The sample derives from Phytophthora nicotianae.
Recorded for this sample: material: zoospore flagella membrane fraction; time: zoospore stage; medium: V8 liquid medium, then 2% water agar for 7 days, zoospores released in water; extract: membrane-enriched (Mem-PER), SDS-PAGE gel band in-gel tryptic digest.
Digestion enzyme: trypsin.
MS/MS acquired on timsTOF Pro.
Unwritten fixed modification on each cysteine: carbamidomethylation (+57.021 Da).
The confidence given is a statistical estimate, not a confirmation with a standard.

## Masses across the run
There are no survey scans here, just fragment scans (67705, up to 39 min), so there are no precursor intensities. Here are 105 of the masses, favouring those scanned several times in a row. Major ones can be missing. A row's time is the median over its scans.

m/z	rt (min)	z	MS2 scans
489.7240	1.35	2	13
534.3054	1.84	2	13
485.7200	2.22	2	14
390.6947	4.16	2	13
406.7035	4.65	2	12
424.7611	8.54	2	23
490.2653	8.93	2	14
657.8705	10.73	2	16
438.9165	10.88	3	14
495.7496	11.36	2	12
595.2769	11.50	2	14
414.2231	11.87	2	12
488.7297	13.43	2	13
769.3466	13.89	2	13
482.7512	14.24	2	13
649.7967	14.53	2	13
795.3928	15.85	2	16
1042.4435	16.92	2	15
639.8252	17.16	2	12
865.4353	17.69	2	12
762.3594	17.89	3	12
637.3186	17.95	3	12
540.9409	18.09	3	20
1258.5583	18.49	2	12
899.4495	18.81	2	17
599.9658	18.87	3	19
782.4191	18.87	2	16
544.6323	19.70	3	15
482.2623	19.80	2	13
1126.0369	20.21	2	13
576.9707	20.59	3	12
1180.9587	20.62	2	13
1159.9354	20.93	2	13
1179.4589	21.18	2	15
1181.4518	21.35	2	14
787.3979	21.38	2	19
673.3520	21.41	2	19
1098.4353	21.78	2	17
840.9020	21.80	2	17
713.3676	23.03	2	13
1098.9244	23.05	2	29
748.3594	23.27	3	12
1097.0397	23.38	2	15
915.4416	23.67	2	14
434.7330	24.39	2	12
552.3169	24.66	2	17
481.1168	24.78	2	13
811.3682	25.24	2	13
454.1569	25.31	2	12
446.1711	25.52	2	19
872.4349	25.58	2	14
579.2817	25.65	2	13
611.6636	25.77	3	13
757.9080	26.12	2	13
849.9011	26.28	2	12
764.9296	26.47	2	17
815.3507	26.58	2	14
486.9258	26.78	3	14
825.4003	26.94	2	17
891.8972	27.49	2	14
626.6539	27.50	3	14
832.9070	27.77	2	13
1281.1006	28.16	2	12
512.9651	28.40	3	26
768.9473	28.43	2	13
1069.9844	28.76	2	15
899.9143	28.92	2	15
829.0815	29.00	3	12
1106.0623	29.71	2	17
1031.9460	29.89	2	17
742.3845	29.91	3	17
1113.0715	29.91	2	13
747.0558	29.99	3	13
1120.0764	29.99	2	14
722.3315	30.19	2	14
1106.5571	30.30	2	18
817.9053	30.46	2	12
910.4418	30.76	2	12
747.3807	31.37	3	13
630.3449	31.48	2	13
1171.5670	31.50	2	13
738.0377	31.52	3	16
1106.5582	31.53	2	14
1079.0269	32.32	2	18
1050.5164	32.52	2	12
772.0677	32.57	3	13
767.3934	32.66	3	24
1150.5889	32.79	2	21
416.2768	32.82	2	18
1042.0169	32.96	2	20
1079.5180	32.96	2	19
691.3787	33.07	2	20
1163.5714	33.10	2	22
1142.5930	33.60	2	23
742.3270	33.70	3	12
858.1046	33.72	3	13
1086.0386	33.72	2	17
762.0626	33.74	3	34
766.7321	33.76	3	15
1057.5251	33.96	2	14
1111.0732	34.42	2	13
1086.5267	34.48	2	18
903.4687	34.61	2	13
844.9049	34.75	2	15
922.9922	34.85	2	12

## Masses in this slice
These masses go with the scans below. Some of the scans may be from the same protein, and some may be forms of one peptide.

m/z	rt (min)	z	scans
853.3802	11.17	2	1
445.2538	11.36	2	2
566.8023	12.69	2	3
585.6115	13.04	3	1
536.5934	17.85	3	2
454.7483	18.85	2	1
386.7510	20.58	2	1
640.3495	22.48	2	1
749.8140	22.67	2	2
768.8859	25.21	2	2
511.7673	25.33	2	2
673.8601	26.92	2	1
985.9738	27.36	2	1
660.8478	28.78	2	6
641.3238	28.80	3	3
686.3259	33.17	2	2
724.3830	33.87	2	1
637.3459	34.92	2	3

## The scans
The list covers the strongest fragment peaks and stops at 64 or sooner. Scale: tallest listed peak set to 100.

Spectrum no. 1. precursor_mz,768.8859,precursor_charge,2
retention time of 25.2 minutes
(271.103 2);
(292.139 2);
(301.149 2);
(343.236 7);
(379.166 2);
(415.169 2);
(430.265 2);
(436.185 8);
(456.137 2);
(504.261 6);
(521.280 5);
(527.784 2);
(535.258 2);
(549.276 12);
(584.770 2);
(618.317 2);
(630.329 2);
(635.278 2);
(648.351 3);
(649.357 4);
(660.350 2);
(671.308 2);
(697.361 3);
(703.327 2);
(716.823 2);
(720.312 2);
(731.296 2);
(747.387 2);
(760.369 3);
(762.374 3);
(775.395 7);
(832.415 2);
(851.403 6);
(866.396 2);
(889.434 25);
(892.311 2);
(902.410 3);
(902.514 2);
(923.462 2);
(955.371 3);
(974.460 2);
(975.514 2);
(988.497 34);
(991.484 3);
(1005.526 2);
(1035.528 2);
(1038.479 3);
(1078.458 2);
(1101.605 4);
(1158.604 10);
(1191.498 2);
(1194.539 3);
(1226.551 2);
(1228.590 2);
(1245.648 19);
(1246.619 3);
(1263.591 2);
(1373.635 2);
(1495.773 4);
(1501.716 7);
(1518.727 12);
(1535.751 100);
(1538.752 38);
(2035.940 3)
Top candidate: SGFSGIVNDETSPVK
Certainty: 99%
Other possibilities: none close
From: Protein-serine/threonine kinase (L915_18715, W2FWU7)
Peak labels:
y3	343.236
b4	379.166
y4	430.265
b5	436.185
b6	549.276
b7-H2O	630.329
b7	648.351
y6	660.350
precursor-NH3++	760.369
b8	762.374
y7	775.395
y8	889.434
y9	988.497
y10	1101.605
y11	1158.604
b12	1194.539
y12-NH3	1228.590
y12	1245.648
b14-NH3	1373.635

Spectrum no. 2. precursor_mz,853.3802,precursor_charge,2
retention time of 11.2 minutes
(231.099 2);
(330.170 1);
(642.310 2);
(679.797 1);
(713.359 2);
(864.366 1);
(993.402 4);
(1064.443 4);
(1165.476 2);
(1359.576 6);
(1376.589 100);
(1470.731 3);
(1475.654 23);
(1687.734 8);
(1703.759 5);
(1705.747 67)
Top candidate: TEVPNTAEDDDAATEK
Certainty: 90%
Other possibilities: none close
From: Uncharacterized protein (AM587_10016912, A0A0W8AYJ3)
Peak labels:
b2	231.099
b3	330.170
b6	642.310
y13-H2O++	679.797
b7	713.359
y8	864.366
y9	993.402
y10	1064.443
y11	1165.476
y13-NH3	1359.576
y13	1376.589
y14	1475.654
precursor	1705.747

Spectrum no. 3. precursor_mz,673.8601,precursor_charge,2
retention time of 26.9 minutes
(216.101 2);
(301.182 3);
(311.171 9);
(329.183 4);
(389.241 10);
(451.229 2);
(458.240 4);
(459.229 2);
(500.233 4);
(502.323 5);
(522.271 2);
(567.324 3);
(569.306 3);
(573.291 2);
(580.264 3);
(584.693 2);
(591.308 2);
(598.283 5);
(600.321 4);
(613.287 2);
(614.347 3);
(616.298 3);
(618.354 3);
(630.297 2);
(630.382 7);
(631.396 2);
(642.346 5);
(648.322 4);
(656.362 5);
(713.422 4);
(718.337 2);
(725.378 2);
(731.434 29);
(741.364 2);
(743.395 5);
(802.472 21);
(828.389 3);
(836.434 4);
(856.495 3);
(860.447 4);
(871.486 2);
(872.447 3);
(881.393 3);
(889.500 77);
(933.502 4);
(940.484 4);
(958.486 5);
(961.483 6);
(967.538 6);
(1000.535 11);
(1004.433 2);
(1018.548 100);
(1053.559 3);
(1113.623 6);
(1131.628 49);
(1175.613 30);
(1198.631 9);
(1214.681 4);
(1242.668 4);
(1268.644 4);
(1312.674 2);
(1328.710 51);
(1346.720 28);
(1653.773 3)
Top candidate: NTIESATQILEK
Certainty: 99%
Other possibilities: none close
From: Uncharacterized protein (AM587_10016912, A0A0W8AYJ3)
Peak labels:
b2	216.101
a3	301.182
b3-H2O	311.171
b3	329.183
y3	389.241
y4	502.323
b6-H2O	598.283
b6	616.298
y5	630.382
y6-H2O	713.422
y6	731.434
y7	802.472
b8-NH3	828.389
y8-H2O	871.486
y8	889.500
b9-H2O	940.484
b9	958.486
y9-H2O	1000.535
y9	1018.548
b10-H2O	1053.559
y10-H2O	1113.623
y10	1131.628
y11-H2O	1214.681
precursor	1346.720

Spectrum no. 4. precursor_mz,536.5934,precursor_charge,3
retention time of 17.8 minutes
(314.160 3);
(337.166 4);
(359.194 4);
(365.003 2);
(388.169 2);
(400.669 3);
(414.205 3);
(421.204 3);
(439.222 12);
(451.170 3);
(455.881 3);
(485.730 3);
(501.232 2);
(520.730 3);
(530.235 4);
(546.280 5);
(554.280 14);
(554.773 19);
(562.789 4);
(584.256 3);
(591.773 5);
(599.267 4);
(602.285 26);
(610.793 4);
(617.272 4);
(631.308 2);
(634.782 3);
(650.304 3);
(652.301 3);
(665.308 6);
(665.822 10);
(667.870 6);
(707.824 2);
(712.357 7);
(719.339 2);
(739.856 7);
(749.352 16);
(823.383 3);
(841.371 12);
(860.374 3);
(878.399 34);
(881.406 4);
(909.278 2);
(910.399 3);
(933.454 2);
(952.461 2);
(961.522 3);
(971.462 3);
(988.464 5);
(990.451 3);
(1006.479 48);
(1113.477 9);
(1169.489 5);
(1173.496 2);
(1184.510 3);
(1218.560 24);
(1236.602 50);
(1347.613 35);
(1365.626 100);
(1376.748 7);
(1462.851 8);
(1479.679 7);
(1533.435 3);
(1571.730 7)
Top candidate: ELEETKEFYYEK
Certainty: 99%
Other possibilities: none close
From: Steroid-binding protein 3 (AM587_10015365, A0A0W8CA43)
Peak labels:
internal-ETK	359.194
y3-H2O	421.204
y3	439.222
y10+++	455.881
y8++	554.280
b5-H2O	584.256
y4	602.285
b6-H2O	712.357
y11++	739.856
y5	749.352
y6-H2O	860.374
y6	878.399
b8-H2O	988.464
b8	1006.479
y9-H2O	1218.560
y9	1236.602
y10-H2O	1347.613
y10	1365.626

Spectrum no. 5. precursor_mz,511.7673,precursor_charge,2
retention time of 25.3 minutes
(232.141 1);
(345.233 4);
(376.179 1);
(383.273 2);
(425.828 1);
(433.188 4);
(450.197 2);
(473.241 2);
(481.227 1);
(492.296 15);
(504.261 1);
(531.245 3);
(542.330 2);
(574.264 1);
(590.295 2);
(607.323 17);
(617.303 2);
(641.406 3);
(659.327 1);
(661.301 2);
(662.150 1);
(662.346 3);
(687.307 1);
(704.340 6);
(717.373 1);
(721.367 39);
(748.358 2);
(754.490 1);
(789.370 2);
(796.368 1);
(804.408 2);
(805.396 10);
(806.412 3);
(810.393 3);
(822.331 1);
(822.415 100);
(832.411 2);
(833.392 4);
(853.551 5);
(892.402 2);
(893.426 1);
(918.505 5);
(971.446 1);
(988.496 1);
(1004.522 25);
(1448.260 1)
Top candidate: SLTNDFLGR
Certainty: 99%
Other possibilities: none close
From: Uncharacterized protein (AM587_10016912, A0A0W8AYJ3)
Peak labels:
y2	232.141
y4	492.296
b5	531.245
y5-NH3	590.295
y5	607.323
y6-NH3	704.340
y6	721.367
y7-H2O	804.408
y7-NH3	805.396
y7	822.415

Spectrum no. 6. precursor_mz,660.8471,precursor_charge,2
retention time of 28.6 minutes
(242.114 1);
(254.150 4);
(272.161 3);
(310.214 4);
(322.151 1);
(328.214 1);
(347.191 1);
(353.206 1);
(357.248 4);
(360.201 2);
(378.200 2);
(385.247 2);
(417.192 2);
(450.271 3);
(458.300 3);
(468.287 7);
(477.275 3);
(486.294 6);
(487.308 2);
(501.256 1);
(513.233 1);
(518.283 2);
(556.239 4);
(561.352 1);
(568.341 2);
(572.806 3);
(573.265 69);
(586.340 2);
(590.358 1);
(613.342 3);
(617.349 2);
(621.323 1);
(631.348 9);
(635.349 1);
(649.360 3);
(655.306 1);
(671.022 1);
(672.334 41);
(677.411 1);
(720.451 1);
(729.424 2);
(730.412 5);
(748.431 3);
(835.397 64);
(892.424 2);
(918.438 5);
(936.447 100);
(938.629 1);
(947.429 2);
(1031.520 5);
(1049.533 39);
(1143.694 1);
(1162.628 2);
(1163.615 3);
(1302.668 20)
Top candidate: ASLLTYVPEGDR
Certainty: 99%
Other possibilities: none close
From: Uncharacterized protein (AM587_10016912, A0A0W8AYJ3)
Peak labels:
b3-H2O	254.150
b3	272.161
b4	385.247
a5	458.300
b5-H2O	468.287
internal-LTYV	477.275
b5	486.294
y5-NH3	556.239
y10-H2O++	572.806
y5	573.265
b6-H2O	631.348
b6	649.360
y6-NH3	655.306
y6	672.334
b7-H2O	730.412
b7	748.431
y7	835.397
y8-H2O	918.438
y8	936.447
y9-H2O	1031.520
y9	1049.533
y10	1162.628

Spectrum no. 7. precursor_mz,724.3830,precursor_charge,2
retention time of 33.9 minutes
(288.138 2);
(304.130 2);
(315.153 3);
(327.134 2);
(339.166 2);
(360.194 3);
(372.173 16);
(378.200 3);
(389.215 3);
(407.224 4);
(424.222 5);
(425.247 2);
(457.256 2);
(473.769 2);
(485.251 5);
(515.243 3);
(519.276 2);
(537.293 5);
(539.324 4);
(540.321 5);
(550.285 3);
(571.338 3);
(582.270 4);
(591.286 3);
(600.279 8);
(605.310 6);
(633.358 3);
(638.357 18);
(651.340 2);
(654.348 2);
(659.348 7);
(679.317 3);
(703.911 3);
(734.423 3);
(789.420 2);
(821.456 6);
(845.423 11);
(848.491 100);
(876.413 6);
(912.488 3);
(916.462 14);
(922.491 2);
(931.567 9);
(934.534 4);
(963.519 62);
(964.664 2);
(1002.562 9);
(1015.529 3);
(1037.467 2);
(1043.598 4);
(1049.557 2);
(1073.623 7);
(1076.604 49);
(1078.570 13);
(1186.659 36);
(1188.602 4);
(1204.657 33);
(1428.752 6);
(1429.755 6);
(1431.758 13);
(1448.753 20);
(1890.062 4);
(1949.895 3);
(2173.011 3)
Top candidate: GWQIDPITLNYK
Certainty: 99%
Other possibilities: none close
From: Uncharacterized protein (AM587_10016912, A0A0W8AYJ3)
Peak labels:
b3	372.173
y3	424.222
a4	457.256
b4	485.251
internal-PITLN	539.324
b5-H2O	582.270
b5	600.279
y5	638.357
b6-H2O	679.317
y6-NH3	734.423
y7	848.491
y8	963.519
y9	1076.604
y10-H2O	1186.659
y10	1204.657

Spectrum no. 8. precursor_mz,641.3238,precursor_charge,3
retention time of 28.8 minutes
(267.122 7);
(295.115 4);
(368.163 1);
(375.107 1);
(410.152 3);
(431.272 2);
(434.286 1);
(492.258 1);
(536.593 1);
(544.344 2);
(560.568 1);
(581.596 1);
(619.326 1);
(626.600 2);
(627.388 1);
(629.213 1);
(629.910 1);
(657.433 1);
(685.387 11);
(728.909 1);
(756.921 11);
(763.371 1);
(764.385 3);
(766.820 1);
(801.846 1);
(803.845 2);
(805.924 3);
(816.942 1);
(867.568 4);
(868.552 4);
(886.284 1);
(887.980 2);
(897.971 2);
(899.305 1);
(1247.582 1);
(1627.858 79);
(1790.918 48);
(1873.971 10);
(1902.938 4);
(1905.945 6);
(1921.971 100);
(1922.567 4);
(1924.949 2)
Top candidate: MYDGSDEEKPILLAVGGK
Certainty: 90%
Other possibilities: none close
From: Steroid-binding protein 3 (AM587_10015365, A0A0W8CA43)
Peak labels:
b2	295.115
y9++	434.286
y6	544.344
y12++	627.388
y7	657.433
y15++	756.921
y16-NH3++	805.924
y9	867.568
y16	1627.858
y17	1790.918
precursor	1921.971

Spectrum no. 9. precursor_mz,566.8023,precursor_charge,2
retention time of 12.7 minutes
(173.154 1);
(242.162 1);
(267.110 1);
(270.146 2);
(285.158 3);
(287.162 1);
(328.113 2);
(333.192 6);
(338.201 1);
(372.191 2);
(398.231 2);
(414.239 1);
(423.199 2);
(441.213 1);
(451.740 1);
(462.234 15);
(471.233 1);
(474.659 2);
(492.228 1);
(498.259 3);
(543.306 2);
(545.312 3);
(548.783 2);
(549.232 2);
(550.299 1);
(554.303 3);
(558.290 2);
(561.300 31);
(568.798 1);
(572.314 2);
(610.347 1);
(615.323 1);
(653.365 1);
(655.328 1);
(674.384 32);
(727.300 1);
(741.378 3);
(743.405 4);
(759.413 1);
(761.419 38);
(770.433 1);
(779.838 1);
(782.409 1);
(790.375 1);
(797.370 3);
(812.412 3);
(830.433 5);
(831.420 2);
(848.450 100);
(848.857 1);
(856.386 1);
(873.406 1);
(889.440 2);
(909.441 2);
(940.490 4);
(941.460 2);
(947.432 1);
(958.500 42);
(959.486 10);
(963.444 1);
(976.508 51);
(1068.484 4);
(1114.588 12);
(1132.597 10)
Top candidate: GVQSSLVEGTR
Certainty: 99%
Other possibilities: none close
From: Uncharacterized protein (AM587_10016912, A0A0W8AYJ3)
Peak labels:
b3	285.158
y3	333.192
b4	372.191
b5-H2O	441.213
y4	462.234
b6-H2O	554.303
precursor-NH3++	558.290
y5	561.300
b6	572.314
b7-H2O	653.365
y6	674.384
y7-H2O	743.405
y7	761.419
b8-H2O	782.409
y8-H2O	830.433
y8-NH3	831.420
y8	848.450
b10-H2O	940.490
b10-NH3	941.460
b10	958.500
y9-NH3	959.486
y9	976.508
precursor	1132.597

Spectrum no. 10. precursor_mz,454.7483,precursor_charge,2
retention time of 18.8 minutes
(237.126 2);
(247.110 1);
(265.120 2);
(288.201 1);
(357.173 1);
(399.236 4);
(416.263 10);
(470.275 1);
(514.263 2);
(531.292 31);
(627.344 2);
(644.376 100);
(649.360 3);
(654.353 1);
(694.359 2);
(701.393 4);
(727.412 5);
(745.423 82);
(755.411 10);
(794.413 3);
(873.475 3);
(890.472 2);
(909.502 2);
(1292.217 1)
Top candidate: YTLDQLR
Certainty: 80%
Other possibilities: YTLDQIR (20%)
The sequence fits with Ile and with Leu.
From: Steroid-binding protein 3 (AM587_10015365, A0A0W8CA43)
Peak labels, taking the likeliest candidate:
a2	237.126
b2-H2O	247.110
b2	265.120
y2	288.201
y3-NH3	399.236
y3	416.263
y4-NH3	514.263
y4	531.292
y5-NH3	627.344
y5	644.376
y6-H2O	727.412
y6	745.423

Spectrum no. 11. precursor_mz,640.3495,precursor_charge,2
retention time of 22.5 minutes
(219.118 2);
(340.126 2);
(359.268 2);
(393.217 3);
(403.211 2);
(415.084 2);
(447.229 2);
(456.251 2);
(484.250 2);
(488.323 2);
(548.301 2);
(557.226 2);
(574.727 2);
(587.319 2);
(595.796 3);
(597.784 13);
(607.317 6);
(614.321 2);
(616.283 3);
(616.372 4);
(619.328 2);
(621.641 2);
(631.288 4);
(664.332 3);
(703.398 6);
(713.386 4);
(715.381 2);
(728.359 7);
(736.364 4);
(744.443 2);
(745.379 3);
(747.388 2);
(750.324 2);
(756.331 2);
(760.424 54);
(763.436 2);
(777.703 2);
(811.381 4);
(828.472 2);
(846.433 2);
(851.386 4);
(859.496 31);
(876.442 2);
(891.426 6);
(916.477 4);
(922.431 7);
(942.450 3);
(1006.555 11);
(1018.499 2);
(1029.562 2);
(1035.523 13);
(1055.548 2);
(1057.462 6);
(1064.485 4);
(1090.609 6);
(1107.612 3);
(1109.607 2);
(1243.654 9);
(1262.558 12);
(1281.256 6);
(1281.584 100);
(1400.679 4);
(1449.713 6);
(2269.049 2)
Top candidate: ATTFVGSEQVLK
Certainty: 99%
Other possibilities: none close
From: Uncharacterized protein (L915_05139, W2H9P1)
Peak labels:
y3	359.268
y5	616.372
b7	664.332
y6	703.398
y7	760.424
y8	859.496
y9	1006.555
y10	1107.612

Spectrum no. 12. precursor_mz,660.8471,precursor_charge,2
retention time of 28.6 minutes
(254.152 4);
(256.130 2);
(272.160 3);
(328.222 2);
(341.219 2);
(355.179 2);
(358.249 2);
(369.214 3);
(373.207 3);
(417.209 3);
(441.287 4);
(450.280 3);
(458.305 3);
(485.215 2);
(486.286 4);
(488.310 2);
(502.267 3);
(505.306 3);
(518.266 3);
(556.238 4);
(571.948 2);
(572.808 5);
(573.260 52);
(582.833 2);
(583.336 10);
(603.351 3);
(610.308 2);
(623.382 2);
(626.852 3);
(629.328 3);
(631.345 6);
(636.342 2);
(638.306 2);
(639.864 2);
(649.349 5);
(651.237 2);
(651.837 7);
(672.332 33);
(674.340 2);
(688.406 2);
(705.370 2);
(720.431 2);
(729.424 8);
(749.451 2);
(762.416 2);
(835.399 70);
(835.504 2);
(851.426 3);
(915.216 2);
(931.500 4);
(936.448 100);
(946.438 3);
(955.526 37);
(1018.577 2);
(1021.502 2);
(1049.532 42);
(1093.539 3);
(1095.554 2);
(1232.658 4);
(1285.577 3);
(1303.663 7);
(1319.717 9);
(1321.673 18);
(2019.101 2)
The same precursor as scan 6 and at about the same time. The peaks in common include scan 6's b3, b5, b6, y5, y6, y7, y8 and y9.
Top candidate: ASLLTYVPEGDR
Certainty: 90%
Other possibilities: none close
From: Uncharacterized protein (AM587_10016912, A0A0W8AYJ3)
Peak labels:
b3-H2O	254.152
b3	272.160
internal-LLT	328.222
b5	486.286
y5-NH3	556.238
y10-H2O++	572.808
y5	573.260
b6-H2O	631.345
b6	649.349
precursor-H2O++	651.837
y6	672.332
y7	835.399
y8	936.448
y9	1049.532

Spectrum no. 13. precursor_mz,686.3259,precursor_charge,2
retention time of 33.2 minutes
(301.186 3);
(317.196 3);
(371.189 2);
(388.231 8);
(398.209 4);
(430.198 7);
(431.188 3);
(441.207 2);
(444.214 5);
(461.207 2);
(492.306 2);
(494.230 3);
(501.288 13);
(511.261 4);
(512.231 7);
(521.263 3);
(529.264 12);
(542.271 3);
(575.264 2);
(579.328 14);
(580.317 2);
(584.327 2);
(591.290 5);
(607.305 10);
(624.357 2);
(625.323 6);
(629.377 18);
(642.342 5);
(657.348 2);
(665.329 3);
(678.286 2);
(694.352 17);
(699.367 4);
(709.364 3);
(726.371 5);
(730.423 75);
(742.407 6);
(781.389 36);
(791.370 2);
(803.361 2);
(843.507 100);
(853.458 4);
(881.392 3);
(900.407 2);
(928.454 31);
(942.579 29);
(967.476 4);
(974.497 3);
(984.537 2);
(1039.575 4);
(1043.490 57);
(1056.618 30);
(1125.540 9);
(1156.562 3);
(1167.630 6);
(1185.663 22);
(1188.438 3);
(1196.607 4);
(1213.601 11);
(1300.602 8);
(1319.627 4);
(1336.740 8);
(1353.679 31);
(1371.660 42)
Top candidate: ASGLDFSDSFGLR
Certainty: 90%
Other possibilities: none close
From: Protein-serine/threonine kinase (L915_18715, W2FWU7)
Peak labels:
b5	444.214
y5	579.328
b6	591.290
y11++	607.305
y6	694.352
y7	781.389
y8	928.454
y9	1043.490
y10	1156.562
y11	1213.601
y12	1300.602
precursor	1371.660

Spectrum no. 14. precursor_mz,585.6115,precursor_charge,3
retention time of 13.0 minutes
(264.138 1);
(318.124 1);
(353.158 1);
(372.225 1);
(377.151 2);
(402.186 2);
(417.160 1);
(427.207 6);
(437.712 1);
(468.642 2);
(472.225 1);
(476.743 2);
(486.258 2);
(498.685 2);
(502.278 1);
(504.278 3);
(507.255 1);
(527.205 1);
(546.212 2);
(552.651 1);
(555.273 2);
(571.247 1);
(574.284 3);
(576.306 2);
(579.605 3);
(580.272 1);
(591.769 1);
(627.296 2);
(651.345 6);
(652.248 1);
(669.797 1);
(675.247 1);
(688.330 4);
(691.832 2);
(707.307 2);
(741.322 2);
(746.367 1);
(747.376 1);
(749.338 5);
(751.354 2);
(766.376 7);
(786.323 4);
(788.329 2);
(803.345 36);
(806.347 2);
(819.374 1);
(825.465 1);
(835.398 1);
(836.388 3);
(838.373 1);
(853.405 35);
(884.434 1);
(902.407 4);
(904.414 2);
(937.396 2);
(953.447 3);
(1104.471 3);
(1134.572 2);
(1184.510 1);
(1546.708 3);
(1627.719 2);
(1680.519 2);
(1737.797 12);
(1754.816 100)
Top candidate: KEDISDDVSDFNDKK
Certainty: 99%
Other possibilities: none close
From: Steroid-binding protein 3 (AM587_10015365, A0A0W8CA43)
Peak labels:
y3-H2O	372.225
internal-SDDV	417.160
y7++	427.207
y8++	476.743
b4	486.258
y4	504.278
b5-H2O	555.273
precursor-H2O+++	579.605
y10++	591.769
y5	651.345
y12++	691.832
y13++	749.338
y6	766.376
b7-NH3	786.323
b7	803.345
y7-H2O	835.398
y7-NH3	836.388
y7	853.405
b8	902.407
b10	1104.471
precursor	1754.816

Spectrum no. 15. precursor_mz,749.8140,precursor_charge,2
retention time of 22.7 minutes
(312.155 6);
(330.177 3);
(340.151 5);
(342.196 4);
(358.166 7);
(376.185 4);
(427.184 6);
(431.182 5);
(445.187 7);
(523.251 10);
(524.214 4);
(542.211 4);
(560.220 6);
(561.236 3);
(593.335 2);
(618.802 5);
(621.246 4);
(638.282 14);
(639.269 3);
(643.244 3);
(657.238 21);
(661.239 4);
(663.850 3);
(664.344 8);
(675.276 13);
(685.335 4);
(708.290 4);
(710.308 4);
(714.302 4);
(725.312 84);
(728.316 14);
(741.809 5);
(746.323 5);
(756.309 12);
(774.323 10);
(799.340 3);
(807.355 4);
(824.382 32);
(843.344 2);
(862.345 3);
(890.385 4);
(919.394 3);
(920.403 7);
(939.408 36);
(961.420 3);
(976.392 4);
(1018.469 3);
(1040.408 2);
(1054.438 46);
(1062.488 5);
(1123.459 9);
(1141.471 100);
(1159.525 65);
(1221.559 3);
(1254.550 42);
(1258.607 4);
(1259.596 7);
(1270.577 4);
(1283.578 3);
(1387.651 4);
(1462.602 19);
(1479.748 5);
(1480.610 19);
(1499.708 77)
Top candidate: EDISDDVSDFNDK
Certainty: 99%
Other possibilities: none close
From: Steroid-binding protein 3 (AM587_10015365, A0A0W8CA43)
Peak labels:
b3-H2O	340.151
b3	358.166
y3	376.185
b4-H2O	427.184
internal-DISD	431.182
b4	445.187
y4	523.251
b5-H2O	542.211
b5	560.220
y5-NH3	621.246
y5	638.282
b6-H2O	657.238
y6-NH3	708.290
y6	725.312
a7	746.323
b7-H2O	756.309
b7	774.323
y7-NH3	807.355
y7	824.382
b8-H2O	843.344
y8	939.408
b9	976.392
y9	1054.438
b10	1123.459
y10	1141.471
y11	1254.550

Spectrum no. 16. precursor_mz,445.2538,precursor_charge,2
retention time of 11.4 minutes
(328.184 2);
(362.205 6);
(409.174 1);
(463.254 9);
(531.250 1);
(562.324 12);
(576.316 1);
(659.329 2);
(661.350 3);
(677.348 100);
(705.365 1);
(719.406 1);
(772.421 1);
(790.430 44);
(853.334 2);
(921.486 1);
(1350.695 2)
Top candidate: VLDVTSGAK
Certainty: 99%
Other possibilities: none close
From: Steroid-binding protein 3 (AM587_10015365, A0A0W8CA43)
Peak labels:
b3	328.184
y4	362.205
y5	463.254
y6	562.324
y7-H2O	659.329
y7	677.348
y8-H2O	772.421
y8	790.430

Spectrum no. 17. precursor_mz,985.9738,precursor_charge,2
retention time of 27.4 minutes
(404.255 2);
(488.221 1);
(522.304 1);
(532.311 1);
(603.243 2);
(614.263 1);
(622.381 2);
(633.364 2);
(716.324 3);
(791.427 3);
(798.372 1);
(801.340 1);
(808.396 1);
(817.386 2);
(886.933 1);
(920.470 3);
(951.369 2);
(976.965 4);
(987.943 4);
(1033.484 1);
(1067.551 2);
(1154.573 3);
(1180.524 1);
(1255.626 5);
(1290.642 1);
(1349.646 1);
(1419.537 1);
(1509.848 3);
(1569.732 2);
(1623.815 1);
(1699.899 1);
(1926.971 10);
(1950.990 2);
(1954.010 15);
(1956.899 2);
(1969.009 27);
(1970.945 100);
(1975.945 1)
Top candidate: GSQQSDLTSFESATGAGLSK
Certainty: 90%
Other possibilities: none close
From: Transmembrane protein (L916_05087, W2JE32)
Peak labels:
y4	404.255
b5	488.221
y6	532.311
b6	603.243
y7	633.364
b7	716.324
y9	791.427
b8	817.386
y10	920.470
precursor-H2O++	976.965
b10-H2O	1033.484
y11	1067.551
y12	1154.573
b11	1180.524
y13	1255.626
precursor	1970.945

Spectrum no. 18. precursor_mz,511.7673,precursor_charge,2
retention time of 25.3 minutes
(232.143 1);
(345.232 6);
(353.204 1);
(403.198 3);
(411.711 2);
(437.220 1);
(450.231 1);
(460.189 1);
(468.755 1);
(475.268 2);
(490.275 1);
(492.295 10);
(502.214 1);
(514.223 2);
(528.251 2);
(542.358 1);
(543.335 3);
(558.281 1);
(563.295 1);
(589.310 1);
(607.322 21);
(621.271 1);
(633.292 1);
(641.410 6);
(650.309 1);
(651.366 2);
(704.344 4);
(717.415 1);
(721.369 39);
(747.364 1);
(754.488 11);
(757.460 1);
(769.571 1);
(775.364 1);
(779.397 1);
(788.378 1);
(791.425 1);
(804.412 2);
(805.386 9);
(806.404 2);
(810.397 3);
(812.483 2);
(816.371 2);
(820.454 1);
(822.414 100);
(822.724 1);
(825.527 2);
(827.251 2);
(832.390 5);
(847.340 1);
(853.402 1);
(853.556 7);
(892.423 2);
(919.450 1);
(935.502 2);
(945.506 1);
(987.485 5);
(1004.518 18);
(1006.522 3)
Same precursor as scan 5 and at about the same time. Recurring here: that scan's y2, y4, y5, y6 and y7.
Top candidate: SLTNDFLGR
Certainty: 99%
Other possibilities: none close
From: Uncharacterized protein (AM587_10016912, A0A0W8AYJ3)
Peak labels:
y2	232.143
y7-NH3++	403.198
y7++	411.711
y4-NH3	475.268
y4	492.295
b5-NH3	514.223
y5-H2O	589.310
y5	607.322
y6-NH3	704.344
y6	721.369
y7-H2O	804.412
y7-NH3	805.386
y7	822.414
y8	935.502

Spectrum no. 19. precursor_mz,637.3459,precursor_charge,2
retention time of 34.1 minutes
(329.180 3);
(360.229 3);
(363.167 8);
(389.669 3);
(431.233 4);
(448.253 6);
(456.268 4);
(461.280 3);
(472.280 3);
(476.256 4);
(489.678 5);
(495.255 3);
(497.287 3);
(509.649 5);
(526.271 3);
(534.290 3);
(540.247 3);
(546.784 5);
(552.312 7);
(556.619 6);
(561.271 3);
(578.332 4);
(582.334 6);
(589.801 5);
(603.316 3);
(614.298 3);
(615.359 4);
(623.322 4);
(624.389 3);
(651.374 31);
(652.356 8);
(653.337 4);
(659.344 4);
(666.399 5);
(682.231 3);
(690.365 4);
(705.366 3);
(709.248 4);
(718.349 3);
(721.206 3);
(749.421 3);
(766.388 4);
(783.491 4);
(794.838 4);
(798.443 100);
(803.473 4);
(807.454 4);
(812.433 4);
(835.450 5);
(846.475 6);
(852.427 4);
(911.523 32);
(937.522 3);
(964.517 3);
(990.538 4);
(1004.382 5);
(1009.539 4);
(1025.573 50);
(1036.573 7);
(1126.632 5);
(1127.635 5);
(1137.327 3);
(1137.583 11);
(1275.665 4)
Top candidate: FTNIFVYEIK
Certainty: 99%
Other possibilities: none close
From: Transmembrane protein (L916_05087, W2JE32)
Peak labels:
internal-IFV	360.229
b3	363.167
y7++	456.268
b4	476.256
y4-H2O	534.290
y4	552.312
b5	623.322
y5	651.374
b6-NH3	705.366
y6	798.443
y7	911.523
y8	1025.573
y9	1126.632
y9 iso1	1127.635

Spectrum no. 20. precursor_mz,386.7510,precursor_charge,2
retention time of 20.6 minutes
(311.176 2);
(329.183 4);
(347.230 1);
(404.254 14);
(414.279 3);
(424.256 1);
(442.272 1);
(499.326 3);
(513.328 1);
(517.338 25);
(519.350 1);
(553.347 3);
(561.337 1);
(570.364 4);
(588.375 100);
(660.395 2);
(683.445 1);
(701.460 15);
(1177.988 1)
Top candidate: ALALGSLK
Certainty: 95%
Other possibilities: none close
From: Steroid-binding protein 3 (AM587_10015365, A0A0W8CA43)
Peak labels:
internal-ALGS	329.183
y3	347.230
y4	404.254
y5-H2O	499.326
y5	517.338
y6-H2O	570.364
y6	588.375
y7-H2O	683.445
y7	701.460

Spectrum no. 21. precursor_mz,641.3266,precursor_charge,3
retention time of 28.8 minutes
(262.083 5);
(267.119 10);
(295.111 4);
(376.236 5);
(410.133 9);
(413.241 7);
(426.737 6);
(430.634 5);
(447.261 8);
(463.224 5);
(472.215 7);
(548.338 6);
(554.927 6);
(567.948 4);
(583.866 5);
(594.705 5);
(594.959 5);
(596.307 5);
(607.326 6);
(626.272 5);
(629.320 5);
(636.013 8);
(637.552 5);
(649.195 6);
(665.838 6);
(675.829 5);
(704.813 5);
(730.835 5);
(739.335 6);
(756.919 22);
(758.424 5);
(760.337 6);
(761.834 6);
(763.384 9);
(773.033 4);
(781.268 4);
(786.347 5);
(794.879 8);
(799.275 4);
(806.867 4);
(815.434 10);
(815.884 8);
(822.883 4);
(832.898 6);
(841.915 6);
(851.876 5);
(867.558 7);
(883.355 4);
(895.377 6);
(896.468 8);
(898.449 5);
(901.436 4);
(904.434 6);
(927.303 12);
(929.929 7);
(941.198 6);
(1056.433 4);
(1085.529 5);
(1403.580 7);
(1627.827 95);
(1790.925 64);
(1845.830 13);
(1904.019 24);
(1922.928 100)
Same precursor as scan 8 and at about the same time. The peaks in common include that scan's b2, y9, y15++, y16 and y17.
Top candidate: MYDGSDEEKPILLAVGGK
Certainty: 90%
Other possibilities: none close
From: Steroid-binding protein 3 (AM587_10015365, A0A0W8CA43)
Peak labels:
a2	267.119
b2	295.111
b3	410.133
y15++	756.919
b15-NH3++	822.883
y9	867.558
b8	927.303
y16	1627.827
y17	1790.925

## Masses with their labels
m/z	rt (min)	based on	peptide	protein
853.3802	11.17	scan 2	TEVPNTAEDDDAATEK	Uncharacterized protein (A0A0W8AYJ3)
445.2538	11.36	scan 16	VLDVTSGAK	Steroid-binding protein 3 (A0A0W8CA43)
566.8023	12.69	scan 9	GVQSSLVEGTR	Uncharacterized protein (A0A0W8AYJ3)
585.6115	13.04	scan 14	KEDISDDVSDFNDKK	Steroid-binding protein 3 (A0A0W8CA43)
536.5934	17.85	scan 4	ELEETKEFYYEK	Steroid-binding protein 3 (A0A0W8CA43)
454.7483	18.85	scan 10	YTLDQLR (I or L uncertain)	Steroid-binding protein 3 (A0A0W8CA43)
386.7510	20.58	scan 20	ALALGSLK	Steroid-binding protein 3 (A0A0W8CA43)
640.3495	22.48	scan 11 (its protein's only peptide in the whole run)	ATTFVGSEQVLK	Uncharacterized protein (W2H9P1) (rests on one peptide)
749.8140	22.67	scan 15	EDISDDVSDFNDK	Steroid-binding protein 3 (A0A0W8CA43)
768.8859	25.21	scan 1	SGFSGIVNDETSPVK	Protein-serine/threonine kinase (W2FWU7)
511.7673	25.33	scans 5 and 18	SLTNDFLGR	Uncharacterized protein (A0A0W8AYJ3)
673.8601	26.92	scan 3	NTIESATQILEK	Uncharacterized protein (A0A0W8AYJ3)
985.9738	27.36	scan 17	GSQQSDLTSFESATGAGLSK	Transmembrane protein (W2JE32)
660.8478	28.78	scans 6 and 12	ASLLTYVPEGDR	Uncharacterized protein (A0A0W8AYJ3)
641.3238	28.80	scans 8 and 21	MYDGSDEEKPILLAVGGK	Steroid-binding protein 3 (A0A0W8CA43)
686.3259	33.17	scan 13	ASGLDFSDSFGLR	Protein-serine/threonine kinase (W2FWU7)
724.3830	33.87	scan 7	GWQIDPITLNYK	Uncharacterized protein (A0A0W8AYJ3)
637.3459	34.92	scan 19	FTNIFVYEIK	Transmembrane protein (W2JE32)

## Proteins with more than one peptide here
- Scans 1 and 13: 2 peptides of Protein-serine/threonine kinase (L915_18715, W2FWU7). These scans cover residues 187-201 and 329-341 of its 1254 residues.
- Scans 2, 3, 5, 6, 7, 9, 12 and 18: 6 peptides of Uncharacterized protein (AM587_10016912, A0A0W8AYJ3). These scans cover residues 91-106, 129-140, 187-198, 246-256, 272-283 and 297-305 of its 829 residues.
- Scans 4, 8, 10, 14, 15, 16, 20 and 21: 7 peptides of Steroid-binding protein 3 (AM587_10015365, A0A0W8CA43). These scans cover residues 64-97, 116-138 and 141-152 of its 164 residues.
- Scans 17 and 19: 2 peptides of Transmembrane protein (L916_05087, W2JE32). These scans cover residues 577-596 and 653-662 of its 693 residues.